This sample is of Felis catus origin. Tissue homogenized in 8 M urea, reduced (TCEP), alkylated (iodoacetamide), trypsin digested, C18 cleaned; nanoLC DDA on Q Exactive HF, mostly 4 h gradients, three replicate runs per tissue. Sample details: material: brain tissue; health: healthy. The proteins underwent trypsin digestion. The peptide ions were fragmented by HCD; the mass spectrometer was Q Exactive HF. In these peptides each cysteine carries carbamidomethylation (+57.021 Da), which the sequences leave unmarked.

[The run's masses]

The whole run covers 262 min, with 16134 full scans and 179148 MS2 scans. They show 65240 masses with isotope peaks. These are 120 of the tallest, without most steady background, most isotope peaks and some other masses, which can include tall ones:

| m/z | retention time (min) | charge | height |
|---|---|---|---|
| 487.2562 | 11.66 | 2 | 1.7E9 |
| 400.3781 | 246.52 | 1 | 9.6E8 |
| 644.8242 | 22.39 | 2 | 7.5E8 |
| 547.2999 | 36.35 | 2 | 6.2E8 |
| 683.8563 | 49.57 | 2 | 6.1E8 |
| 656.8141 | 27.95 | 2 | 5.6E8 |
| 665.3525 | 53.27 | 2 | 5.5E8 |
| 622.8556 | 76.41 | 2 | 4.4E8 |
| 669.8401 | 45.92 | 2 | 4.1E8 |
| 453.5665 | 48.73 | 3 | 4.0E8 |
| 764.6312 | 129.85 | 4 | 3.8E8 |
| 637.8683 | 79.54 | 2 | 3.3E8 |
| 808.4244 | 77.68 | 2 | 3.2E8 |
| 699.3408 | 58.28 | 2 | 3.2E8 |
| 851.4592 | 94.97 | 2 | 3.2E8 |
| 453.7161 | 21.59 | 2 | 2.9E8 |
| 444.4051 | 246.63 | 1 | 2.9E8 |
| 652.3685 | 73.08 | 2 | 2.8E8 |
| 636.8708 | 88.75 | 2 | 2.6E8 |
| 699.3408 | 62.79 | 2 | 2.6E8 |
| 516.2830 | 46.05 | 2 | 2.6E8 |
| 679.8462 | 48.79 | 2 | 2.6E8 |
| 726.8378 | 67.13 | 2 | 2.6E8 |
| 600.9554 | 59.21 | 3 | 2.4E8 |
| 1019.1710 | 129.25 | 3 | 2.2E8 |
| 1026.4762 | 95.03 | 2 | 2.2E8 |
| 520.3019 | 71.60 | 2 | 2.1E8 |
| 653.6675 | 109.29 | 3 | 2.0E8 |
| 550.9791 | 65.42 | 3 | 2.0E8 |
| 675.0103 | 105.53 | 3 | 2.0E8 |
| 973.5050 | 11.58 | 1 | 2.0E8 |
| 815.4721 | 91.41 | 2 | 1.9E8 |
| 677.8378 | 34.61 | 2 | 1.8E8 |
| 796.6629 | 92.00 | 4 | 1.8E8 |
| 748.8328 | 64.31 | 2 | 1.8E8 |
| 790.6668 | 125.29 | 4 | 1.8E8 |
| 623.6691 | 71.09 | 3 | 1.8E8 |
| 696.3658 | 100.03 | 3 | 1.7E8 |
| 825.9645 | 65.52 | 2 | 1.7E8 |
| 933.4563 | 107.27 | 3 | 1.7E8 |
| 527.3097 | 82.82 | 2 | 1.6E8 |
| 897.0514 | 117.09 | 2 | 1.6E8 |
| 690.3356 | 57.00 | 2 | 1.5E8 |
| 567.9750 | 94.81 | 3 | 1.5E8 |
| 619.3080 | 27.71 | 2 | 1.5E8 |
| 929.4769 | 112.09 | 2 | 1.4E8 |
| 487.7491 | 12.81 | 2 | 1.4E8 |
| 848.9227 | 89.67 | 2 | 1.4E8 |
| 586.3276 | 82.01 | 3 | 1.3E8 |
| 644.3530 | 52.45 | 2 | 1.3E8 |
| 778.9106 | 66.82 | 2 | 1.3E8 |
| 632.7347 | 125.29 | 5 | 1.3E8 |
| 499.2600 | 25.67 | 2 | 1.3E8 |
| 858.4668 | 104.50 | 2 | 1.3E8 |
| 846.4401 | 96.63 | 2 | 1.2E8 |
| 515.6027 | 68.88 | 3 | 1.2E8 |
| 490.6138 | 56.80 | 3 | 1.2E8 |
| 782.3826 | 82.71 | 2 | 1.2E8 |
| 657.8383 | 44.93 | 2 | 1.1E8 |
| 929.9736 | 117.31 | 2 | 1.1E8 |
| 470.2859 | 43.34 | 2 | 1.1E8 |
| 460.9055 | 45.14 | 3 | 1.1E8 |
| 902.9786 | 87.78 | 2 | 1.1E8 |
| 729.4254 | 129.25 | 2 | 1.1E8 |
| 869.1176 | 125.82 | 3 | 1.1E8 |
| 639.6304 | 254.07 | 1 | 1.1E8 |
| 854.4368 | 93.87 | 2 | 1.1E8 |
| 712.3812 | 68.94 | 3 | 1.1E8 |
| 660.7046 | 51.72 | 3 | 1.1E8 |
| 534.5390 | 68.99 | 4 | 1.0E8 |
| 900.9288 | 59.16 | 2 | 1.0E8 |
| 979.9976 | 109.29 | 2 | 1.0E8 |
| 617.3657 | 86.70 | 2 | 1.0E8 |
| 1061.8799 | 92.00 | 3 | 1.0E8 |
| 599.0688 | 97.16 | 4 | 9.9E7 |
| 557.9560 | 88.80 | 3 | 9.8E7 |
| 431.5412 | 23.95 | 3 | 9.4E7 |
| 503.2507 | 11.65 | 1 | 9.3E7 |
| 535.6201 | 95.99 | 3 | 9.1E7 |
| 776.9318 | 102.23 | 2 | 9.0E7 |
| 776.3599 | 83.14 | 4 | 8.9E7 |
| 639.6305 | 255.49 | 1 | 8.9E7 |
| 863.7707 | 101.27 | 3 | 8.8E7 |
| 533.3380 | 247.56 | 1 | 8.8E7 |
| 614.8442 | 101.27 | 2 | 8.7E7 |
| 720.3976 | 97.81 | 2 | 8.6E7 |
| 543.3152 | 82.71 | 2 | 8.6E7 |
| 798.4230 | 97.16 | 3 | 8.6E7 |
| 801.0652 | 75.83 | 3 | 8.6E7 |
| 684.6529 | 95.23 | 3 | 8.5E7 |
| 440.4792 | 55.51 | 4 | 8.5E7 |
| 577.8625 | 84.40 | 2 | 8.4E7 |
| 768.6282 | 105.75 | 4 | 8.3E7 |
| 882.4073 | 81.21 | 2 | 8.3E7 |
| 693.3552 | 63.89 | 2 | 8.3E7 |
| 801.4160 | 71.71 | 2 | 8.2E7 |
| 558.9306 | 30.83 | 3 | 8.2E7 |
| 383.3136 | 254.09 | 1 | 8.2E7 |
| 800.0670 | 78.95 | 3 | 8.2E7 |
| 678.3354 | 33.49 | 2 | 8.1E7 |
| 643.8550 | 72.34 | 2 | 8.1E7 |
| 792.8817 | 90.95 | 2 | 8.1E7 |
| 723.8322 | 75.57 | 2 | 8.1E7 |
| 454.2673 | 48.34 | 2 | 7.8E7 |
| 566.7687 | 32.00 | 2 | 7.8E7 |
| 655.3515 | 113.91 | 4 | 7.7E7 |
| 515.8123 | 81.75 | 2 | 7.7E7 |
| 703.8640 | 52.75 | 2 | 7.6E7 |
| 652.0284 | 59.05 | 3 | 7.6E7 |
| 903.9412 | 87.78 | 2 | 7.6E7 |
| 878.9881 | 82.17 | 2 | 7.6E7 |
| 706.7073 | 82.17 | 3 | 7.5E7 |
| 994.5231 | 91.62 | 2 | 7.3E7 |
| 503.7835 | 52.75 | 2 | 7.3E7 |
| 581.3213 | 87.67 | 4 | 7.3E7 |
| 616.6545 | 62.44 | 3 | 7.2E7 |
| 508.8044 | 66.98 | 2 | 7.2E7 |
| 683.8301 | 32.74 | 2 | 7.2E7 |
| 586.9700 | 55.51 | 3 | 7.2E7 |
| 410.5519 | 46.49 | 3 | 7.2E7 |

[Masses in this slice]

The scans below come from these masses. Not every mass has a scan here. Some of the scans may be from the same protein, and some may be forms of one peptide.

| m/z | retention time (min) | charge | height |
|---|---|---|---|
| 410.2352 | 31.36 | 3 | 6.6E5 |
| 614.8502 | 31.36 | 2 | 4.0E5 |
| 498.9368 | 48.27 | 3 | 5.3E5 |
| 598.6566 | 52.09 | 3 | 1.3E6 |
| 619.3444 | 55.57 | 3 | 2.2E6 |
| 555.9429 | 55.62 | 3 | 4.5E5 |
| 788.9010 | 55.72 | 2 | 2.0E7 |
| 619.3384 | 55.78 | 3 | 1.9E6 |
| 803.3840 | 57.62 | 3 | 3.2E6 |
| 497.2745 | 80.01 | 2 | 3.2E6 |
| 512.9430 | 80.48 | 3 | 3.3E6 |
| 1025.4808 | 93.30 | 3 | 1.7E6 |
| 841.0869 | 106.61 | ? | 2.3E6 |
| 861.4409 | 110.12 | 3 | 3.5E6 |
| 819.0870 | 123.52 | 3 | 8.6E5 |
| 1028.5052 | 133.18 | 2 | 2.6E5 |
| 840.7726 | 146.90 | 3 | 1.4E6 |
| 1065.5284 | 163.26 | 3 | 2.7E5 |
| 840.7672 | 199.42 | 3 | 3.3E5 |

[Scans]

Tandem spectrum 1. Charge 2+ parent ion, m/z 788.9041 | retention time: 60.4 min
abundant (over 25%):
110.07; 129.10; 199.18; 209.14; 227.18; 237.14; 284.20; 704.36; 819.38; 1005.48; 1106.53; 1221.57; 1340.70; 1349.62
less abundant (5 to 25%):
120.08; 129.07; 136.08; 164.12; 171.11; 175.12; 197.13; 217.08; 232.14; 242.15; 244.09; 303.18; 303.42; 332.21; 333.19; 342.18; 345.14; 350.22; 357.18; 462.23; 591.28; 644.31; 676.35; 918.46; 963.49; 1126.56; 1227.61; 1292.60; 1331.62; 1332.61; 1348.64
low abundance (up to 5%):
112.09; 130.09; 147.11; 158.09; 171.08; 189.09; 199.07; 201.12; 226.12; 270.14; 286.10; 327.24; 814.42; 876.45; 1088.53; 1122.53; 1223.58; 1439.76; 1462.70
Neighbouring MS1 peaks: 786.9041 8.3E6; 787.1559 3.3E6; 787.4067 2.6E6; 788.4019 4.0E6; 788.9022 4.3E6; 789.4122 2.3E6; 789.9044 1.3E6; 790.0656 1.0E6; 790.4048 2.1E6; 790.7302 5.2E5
First choice: HVITYSLSPFEQR 99%
Peak labels: 110.07 immonium H, 112.09 immonium R-17, 120.08 immonium F, 136.08 immonium Y, 158.09 y1-17, 175.12 y1, 209.14 a2, 237.14 b2, 303.18 y2, 332.21 b3-18, 342.18 b6-18^2, 350.22 b3, 676.35 y5, 876.45 y7, 963.49 y8, 1126.56 y9, 1227.61 y10, 1340.70 y11, 1439.76 y12
Another precursor seems to contribute: ILGADTSVDLEETGR (2+, m/z 788.40): 227.18 b2, 232.14 y2, 284.20 b3, 333.19 y3, 462.23 y4, 591.28 y5, 704.36 y6, 819.38 y7, 918.46 y8, 1005.48 y9, 1106.53 y10, 1221.57 y11, 1292.60 y12, 1349.62 y13, 1462.70 y14

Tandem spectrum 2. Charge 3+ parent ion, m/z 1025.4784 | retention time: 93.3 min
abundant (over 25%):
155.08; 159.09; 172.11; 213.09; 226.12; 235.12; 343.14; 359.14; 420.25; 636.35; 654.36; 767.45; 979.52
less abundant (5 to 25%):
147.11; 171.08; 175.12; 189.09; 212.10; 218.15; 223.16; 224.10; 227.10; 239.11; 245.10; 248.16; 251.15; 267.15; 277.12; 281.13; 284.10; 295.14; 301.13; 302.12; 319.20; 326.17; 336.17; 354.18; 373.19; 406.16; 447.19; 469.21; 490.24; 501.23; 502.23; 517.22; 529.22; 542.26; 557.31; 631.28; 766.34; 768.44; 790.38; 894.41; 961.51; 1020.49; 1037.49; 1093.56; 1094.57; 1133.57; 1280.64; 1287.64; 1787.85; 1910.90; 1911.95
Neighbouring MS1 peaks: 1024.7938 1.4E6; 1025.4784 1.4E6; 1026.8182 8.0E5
First choice: KMDEYVASLHLPSFDAHLTELTDDQAK 90%
Peak labels: 147.11 y1, 218.15 y2, 502.23 y9-17^2, 766.34 b6, 790.38 y7, 894.41 y16^2, 1020.49 y9, 1037.49 b9, 1133.57 y10, 1287.64 b11, 1787.85 y16

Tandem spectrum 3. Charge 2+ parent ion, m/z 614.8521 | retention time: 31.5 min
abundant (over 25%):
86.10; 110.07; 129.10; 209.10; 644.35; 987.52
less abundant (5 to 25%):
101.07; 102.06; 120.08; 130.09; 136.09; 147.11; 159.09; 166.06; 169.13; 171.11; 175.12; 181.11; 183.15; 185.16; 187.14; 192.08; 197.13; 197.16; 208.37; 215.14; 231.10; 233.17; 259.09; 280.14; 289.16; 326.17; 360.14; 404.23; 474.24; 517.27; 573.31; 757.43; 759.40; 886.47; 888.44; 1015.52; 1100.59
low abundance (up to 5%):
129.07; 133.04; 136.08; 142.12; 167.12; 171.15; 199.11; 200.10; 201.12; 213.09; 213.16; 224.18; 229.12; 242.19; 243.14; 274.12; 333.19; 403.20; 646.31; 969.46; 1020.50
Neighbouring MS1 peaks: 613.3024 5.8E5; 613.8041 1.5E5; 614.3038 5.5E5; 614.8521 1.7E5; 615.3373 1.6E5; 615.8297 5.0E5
First choice: KIVELEVENR 99%
Peak labels: 86.10 immonium L/I, 102.06 immonium E, 175.12 y1, 224.18 b2-18, 242.19 b2, 289.16 y2, 517.27 y4, 646.31 y5, 759.40 y6, 888.44 y7, 987.52 y8, 1100.59 y9
Another precursor seems to contribute: LTEELAVANNR (2+, m/z 615.33): 215.14 b2, 474.24 y4, 573.31 y5, 644.35 y6, 757.43 y7, 886.47 y8, 1015.52 y9

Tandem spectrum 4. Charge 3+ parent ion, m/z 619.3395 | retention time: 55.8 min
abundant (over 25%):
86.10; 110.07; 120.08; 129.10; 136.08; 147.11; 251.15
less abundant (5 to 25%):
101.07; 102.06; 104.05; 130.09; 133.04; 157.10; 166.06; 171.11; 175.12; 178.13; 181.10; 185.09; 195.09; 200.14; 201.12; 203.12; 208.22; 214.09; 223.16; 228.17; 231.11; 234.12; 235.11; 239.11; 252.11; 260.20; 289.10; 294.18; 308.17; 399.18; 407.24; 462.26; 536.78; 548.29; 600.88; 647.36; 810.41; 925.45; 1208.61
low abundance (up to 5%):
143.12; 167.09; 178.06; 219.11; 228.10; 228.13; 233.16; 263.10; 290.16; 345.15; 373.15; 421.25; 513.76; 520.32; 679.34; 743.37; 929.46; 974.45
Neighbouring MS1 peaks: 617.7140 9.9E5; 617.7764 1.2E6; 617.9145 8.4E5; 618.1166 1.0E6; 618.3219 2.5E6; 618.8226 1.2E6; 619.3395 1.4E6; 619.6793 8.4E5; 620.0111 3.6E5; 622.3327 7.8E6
First choice: LHGLVKPSVDYVCQLK 99%
Peak labels: 86.10 immonium L/I, 101.07 immonium Q, 110.07 immonium H, 129.10 y1-18, 130.09 y1-17, 133.04 immonium C(cam), 136.08 immonium Y, 147.11 y1, 223.16 a2, 251.15 b2, 260.20 y2, 290.16 b3-18, 308.17 b3, 407.24 internal-HGLV, 421.25 b4, 520.32 b5, 548.29 y4, 647.36 y5, 925.45 y7, 1208.61 y10

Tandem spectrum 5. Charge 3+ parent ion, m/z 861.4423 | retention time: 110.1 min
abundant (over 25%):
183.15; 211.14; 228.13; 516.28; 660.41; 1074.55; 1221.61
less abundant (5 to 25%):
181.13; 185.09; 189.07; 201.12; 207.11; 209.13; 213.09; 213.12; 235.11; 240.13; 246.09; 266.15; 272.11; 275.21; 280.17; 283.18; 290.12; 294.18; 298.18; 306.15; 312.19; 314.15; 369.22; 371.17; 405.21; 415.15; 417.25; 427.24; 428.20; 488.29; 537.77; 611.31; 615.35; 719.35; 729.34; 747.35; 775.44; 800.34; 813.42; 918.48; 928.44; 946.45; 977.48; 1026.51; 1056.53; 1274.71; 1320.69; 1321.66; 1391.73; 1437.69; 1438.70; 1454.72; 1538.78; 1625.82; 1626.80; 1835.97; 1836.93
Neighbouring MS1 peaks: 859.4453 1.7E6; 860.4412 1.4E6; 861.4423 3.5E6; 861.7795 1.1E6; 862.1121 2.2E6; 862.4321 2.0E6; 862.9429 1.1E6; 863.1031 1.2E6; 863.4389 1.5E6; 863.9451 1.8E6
First choice: GIGMGMTVPISFAVFPSDDGSLQKK 99%
Peak labels: 183.15 internal-PI-28, 185.09 internal-PS, 189.07 internal-GM, 201.12 internal-TV, 207.11 internal-SF-28, 211.14 internal-PI, 228.13 b3, 235.11 internal-SF, 246.09 internal-GMG, 272.11 internal-GMT-18, 275.21 y2, 280.17 internal-TVP-18, 290.12 internal-GMT, 298.18 internal-TVP, 306.15 internal-SFA, 405.21 internal-SFAV, 415.15 internal-PSDD, 516.28 internal-PISFA, 537.77 y10^2, 611.31 y11^2, 615.35 internal-PISFAV, 660.41 y6, 729.34 b8-18, 747.35 b8, 775.44 y7, 813.42 y15^2, 918.48 y17^2, 977.48 y9, 1026.51 b11-18, 1056.53 y10-18, 1074.55 y10, 1221.61 y11, 1320.69 y12, 1391.73 y13, 1538.78 y14, 1625.82 y15, 1835.97 y17

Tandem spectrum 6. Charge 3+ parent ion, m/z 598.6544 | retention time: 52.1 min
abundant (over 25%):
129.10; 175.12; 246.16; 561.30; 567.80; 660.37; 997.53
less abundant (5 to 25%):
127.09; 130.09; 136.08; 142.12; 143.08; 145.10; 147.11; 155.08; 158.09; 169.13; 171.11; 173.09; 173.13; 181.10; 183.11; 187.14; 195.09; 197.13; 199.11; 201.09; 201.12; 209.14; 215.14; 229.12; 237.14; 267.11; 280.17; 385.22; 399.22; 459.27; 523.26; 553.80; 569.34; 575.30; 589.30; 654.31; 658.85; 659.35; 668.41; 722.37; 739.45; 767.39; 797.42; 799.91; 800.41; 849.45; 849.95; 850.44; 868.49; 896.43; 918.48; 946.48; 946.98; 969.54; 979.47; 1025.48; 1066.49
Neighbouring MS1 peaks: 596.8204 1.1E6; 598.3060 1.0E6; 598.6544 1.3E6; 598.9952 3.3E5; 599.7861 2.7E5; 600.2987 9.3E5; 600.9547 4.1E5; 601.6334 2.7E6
First choice: RLDALVAEEHVTVDAR 99%
Peak labels: 127.09 b2-17^2, 158.09 y1-17, 171.11 internal-VA, 173.09 internal-AE-28, 173.13 internal-VT-28, 175.12 y1, 181.10 y3^2, 183.11 internal-VT-18, 201.09 internal-AE, 201.12 internal-VT, 209.14 internal-HV-28, 237.14 internal-HV, 246.16 y2, 267.11 internal-EH, 385.22 b3, 399.22 y7^2, 561.30 y5, 567.80 b10^2, 569.34 b5, 658.85 b12-18^2, 659.35 b12-17^2, 660.37 y6, 668.41 b6, 739.45 b7, 797.42 y7, 868.49 b8, 969.54 a9, 997.53 b9

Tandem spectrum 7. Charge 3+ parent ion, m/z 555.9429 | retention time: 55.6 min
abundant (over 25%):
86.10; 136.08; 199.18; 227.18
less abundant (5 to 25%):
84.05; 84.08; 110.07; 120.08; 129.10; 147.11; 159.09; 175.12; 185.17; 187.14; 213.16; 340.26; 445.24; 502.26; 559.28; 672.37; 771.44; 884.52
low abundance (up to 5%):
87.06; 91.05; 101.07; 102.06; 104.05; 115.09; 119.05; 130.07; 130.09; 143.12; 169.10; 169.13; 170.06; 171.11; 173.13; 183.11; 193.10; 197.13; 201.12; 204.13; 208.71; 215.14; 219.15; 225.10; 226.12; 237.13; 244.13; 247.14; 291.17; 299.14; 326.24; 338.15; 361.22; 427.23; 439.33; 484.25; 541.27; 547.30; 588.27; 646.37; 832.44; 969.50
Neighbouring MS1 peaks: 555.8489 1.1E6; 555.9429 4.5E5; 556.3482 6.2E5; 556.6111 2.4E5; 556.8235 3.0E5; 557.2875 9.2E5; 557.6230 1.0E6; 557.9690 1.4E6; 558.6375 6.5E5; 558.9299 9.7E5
First choice: TLEEHSHWVWSVR 99%
Peak labels: 84.05 immonium E-18, 86.10 immonium L/I, 102.06 immonium E, 110.07 immonium H, 159.09 immonium W, 175.12 y1, 187.14 a2, 197.13 b2-18, 215.14 b2, 361.22 y3, 547.30 y4, 646.37 y5, 832.44 y6, 969.50 y7
Another precursor seems to contribute: IILVIGGPGSGK (2+, m/z 555.85): 147.11 y1, 204.13 y2, 227.18 b2, 291.17 y3, 340.26 b3, 439.33 b4, 445.24 y5, 502.26 y6, 559.28 y7, 672.37 y8, 771.44 y9, 884.52 y10

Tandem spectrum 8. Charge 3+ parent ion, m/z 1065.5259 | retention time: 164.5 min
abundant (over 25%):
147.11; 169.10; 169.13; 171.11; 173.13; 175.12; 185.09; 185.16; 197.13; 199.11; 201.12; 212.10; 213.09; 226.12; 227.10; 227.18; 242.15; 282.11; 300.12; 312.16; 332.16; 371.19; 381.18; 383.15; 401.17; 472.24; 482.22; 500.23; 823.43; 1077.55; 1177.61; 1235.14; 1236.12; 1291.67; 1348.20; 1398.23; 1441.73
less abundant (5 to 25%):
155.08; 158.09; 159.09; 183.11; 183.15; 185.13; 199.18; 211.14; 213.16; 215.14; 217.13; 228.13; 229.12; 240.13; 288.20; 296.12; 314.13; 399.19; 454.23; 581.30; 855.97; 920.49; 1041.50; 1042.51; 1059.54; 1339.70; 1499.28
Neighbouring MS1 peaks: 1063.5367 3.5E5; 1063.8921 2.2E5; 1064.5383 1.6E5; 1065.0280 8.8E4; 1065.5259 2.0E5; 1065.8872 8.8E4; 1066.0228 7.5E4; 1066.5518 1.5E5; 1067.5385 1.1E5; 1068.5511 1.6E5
First choice: TPDSVIIDSLGQEERYELLNVLEFTSAR 90%
Peak labels: 158.09 y1-17, 171.11 a2, 173.13 internal-SL-28, 175.12 y1, 183.11 internal-SL-18, 185.09 internal-PD-28, 185.16 internal-VI-28, 199.11 b2, 199.18 internal-II-28, 201.12 internal-SL, 213.09 internal-PD, 213.16 internal-VI, 227.18 internal-II, 228.13 internal-LN, 229.12 internal-ID, 282.11 internal-PDS-18, 296.12 b3-18, 300.12 internal-PDS, 314.13 b3, 383.15 b4-18, 399.19 internal-PDSV, 401.17 b4, 472.24 a5, 482.22 b5-18, 500.23 b5, 581.30 y5, 823.43 y7, 855.97 y14^2, 920.49 y15^2, 1059.54 precursor-18^3, 1077.55 y18^2, 1177.61 y20^2, 1235.14 y21^2, 1291.67 y22^2, 1339.70 y23-17^2, 1348.20 y23^2

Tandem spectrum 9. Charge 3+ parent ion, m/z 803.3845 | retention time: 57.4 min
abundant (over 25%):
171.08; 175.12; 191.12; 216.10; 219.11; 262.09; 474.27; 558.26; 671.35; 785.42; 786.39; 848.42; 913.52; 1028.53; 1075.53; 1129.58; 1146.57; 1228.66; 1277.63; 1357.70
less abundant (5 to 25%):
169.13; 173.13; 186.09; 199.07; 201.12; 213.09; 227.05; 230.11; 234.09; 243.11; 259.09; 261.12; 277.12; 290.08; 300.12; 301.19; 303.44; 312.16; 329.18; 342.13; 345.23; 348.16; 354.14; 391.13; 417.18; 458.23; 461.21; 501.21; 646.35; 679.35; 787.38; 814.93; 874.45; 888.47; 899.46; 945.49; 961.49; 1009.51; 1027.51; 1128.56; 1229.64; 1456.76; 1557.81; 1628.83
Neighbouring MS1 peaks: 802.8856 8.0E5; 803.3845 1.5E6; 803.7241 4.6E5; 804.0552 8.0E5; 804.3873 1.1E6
First choice: TCEGGQFATVEVTDKPVDEGLR 99%
Peak labels: 175.12 y1, 234.09 a2, 243.11 internal-GGQ, 262.09 b2, 312.16 internal-PVD, 345.23 y3, 391.13 b3, 474.27 y4, 679.35 y12^2, 785.42 y7, 814.93 y15^2, 888.47 y16^2, 913.52 y8, 1009.51 y19^2, 1028.53 y9, 1129.58 y10, 1228.66 y11, 1357.70 y12, 1456.76 y13, 1557.81 y14, 1628.83 y15
Another precursor seems to contribute: SGAIMANLSDTEIQR (2+, m/z 803.40): 216.10 b3, 329.18 b4, 646.35 y5, 961.49 y8, 1075.53 y9, 1146.57 y10

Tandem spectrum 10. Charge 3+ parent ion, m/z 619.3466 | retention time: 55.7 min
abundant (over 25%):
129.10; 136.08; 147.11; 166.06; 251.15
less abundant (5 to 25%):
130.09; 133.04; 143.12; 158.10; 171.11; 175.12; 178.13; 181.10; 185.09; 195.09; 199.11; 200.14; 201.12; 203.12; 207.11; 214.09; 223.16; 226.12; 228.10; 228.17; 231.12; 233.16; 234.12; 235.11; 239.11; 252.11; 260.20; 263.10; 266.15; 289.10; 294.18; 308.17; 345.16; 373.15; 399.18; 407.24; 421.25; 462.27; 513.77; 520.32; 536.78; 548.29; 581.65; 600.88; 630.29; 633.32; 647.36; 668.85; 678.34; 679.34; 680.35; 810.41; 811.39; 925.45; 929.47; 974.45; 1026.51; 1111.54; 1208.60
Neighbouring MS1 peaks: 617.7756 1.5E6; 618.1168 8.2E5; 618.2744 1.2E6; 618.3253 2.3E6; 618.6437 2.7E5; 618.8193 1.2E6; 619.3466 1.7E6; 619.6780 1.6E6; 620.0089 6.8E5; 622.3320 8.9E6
The same precursor as scan 4 and at about the same time. Recurring here: scan 4's b4, b5, y1, y2, y4, y5, y7 and y10.
First choice: LHGLVKPSVDYVCQLK 99%
Peak labels: 129.10 y1-18, 130.09 y1-17, 133.04 immonium C(cam), 136.08 immonium Y, 147.11 y1, 223.16 a2, 251.15 b2, 260.20 y2, 308.17 b3, 407.24 internal-HGLV, 421.25 b4, 520.32 b5, 548.29 y4, 581.65 y15^3, 647.36 y5, 668.85 y11^2, 925.45 y7, 1111.54 y9, 1208.60 y10

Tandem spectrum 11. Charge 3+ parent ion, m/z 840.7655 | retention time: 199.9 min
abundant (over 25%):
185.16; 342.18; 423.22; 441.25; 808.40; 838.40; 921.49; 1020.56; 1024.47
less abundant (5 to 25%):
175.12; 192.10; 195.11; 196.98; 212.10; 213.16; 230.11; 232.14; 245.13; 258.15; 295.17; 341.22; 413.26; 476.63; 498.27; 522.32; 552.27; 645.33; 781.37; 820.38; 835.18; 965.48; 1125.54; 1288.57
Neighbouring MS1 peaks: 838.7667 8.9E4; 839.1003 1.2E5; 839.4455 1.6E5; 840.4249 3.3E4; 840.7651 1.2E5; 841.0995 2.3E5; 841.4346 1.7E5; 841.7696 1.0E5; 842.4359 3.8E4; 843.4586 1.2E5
First choice: VLPPFVGFYLVYTWGTQEFEK 90%
Peak labels: 185.16 a2, 195.11 internal-PP, 212.10 internal-TQ-18, 213.16 b2, 230.11 internal-TQ, 245.13 internal-PF, 258.15 y2-18, 342.18 internal-PPF, 423.22 y3, 441.25 internal-PPFV, 498.27 internal-PPFVG, 552.27 y4, 781.37 y6, 820.38 y7-18, 838.40 y7, 1020.56 b9, 1024.47 y8, 1125.54 y9, 1288.57 y10

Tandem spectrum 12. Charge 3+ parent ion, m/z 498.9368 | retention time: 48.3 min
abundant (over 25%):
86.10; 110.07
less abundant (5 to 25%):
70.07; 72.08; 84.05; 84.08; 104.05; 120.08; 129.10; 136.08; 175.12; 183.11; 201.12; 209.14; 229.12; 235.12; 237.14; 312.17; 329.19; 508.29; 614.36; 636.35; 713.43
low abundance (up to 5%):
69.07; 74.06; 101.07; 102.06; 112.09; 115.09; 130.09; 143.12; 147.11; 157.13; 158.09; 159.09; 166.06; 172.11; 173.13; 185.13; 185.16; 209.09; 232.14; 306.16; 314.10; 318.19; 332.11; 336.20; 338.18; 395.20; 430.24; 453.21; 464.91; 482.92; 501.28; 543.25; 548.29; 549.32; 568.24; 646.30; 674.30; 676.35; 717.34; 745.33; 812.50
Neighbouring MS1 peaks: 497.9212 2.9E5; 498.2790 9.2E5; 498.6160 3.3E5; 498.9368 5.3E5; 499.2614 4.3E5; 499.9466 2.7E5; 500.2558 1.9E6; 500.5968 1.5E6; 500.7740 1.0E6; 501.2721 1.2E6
First choice: IDPHAPNEILYGR 90%
Peak labels: 70.07 immonium P, 84.05 immonium E-18, 86.10 immonium L/I, 102.06 immonium E, 110.07 immonium H, 112.09 immonium R-17, 136.08 immonium Y, 158.09 y1-17, 175.12 y1, 201.12 a2, 229.12 b2, 232.14 y2, 235.12 internal-PH, 306.16 internal-PHA, 395.20 y3, 508.29 y4
Another precursor seems to contribute: LDDTVHVVIATPGR (3+, m/z 498.28): 329.19 y3, 430.24 y4, 501.28 y5, 614.36 y6, 713.43 y7, 812.50 y8

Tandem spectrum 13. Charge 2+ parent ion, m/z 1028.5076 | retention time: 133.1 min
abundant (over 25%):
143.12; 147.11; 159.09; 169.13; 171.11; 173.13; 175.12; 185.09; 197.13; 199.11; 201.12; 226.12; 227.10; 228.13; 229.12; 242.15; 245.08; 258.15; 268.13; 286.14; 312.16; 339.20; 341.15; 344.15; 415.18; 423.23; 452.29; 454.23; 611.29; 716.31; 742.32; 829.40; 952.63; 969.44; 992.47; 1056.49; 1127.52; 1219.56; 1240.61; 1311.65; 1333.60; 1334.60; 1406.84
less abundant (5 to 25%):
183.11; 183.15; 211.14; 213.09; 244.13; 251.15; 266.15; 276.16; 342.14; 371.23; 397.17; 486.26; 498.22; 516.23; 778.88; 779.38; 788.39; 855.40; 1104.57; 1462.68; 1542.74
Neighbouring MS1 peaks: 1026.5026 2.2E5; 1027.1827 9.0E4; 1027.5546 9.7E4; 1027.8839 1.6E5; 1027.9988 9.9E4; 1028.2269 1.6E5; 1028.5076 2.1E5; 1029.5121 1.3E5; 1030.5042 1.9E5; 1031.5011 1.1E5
First choice: ALCAPDNLNASIENQGQIK 40% / PSTPDGTM[Oxidation]PKFPEAPAGLAR 5%
More than one peptide fits the precursor and some of the fragments.
Peak labels, assuming the first: 147.11 y1, 371.23 y3-17, 742.32 b7, 855.40 b8, 969.44 b9, 1127.52 b11, 1240.61 b12

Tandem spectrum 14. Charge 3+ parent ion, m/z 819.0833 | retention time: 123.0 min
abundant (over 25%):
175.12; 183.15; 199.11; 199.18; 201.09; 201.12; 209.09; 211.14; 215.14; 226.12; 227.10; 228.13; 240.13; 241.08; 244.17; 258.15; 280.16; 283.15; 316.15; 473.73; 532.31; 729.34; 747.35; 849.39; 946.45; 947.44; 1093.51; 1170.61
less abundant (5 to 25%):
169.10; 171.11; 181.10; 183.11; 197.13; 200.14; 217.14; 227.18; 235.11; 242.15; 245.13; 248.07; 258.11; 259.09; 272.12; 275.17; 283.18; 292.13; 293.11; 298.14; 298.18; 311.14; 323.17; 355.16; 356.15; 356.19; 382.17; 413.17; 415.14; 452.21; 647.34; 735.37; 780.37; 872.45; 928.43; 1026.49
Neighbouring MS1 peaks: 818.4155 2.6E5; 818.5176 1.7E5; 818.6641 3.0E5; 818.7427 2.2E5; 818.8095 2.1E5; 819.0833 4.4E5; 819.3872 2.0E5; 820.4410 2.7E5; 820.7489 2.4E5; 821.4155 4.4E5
First choice: GIGMGMTVPISFAVFPSDDGSLQK isolated at M+1 90%
Peak labels: 171.11 b2, 200.14 a3, 228.13 b3, 258.15 y2-17, 275.17 y2, 280.16 internal-TVP-18, 298.18 internal-TVP, 415.14 internal-PSDD, 473.73 y9^2, 532.31 y5, 647.34 y6, 729.34 b8-18, 747.35 b8, 849.39 y8, 928.43 y9-18, 946.45 y9, 1093.51 y10

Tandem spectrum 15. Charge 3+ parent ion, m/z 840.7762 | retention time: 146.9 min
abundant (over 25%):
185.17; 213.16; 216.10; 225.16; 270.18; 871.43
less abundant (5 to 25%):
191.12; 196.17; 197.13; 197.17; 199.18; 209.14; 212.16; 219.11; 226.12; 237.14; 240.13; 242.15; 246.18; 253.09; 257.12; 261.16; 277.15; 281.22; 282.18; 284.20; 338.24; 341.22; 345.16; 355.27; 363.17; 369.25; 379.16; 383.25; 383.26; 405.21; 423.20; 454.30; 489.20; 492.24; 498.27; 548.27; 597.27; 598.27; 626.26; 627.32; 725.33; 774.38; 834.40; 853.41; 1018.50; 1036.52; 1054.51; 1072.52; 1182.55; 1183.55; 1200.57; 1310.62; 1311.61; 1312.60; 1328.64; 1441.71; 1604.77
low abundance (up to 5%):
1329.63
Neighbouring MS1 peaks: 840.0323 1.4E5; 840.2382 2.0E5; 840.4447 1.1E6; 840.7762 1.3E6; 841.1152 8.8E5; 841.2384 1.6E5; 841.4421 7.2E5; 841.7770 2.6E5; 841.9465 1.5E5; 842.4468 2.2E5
First choice: unidentified

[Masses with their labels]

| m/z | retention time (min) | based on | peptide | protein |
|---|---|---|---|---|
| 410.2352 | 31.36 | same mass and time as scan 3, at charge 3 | KIVELEVENR | MTCL1 |
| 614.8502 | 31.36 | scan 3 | KIVELEVENR | MTCL1 |
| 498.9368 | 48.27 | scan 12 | IDPHAPNEILYGR | LANCL1 |
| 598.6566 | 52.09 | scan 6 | RLDALVAEEHVTVDAR | NUDT5 |
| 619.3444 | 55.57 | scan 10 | LHGLVKPSVDYVCQLK | LANCL1 |
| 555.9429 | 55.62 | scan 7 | TLEEHSHWVWSVR | EIPR1 |
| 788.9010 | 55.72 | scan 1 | HVITYSLSPFEQR | UQCRQ |
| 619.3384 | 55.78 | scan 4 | LHGLVKPSVDYVCQLK | LANCL1 |
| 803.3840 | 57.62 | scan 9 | TCEGGQFATVEVTDKPVDEGLR | HEBP1 |
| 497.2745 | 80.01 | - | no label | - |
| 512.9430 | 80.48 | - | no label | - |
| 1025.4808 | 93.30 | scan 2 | KMDEYVASLHLPSFDAHLTELTDDQAK | AHCYL1 |
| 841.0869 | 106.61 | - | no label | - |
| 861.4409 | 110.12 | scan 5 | GIGMGMTVPISFAVFPSDDGSLQKK | HEBP1 |
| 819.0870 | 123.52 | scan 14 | GIGMGMTVPISFAVFPSDDGSLQK isolated at M+1 | HEBP1 |
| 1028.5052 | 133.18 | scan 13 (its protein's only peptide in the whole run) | ALCAPDNLNASIENQGQIK (only a guess) | ARMCX6, if the peptide is right (rests on one peptide) |
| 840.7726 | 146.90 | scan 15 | no label | - |
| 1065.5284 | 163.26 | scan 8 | TPDSVIIDSLGQEERYELLNVLEFTSAR | ATP8A1 |
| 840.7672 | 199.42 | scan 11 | VLPPFVGFYLVYTWGTQEFEK | UQCRQ |

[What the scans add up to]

- Scans 1 and 11: 2 peptides of Cytochrome b-c1 complex subunit 8 (UQCRQ, A0ABI7XWJ0). These scans cover residues 22-34 and 58-78 of its 91 residues.
- Scans 4, 10 and 12: 2 peptides of Glutathione S-transferase LANCL1 (LANCL1, A0ABI7Z5W9). These scans cover residues 152-164 and 249-264 of its 408 residues.
- Scans 5, 9 and 14: 3 peptides of Heme-binding protein 1 (HEBP1, A0ABI7ZAY5). These scans cover residues 35-56 and 73-97 of its 225 residues.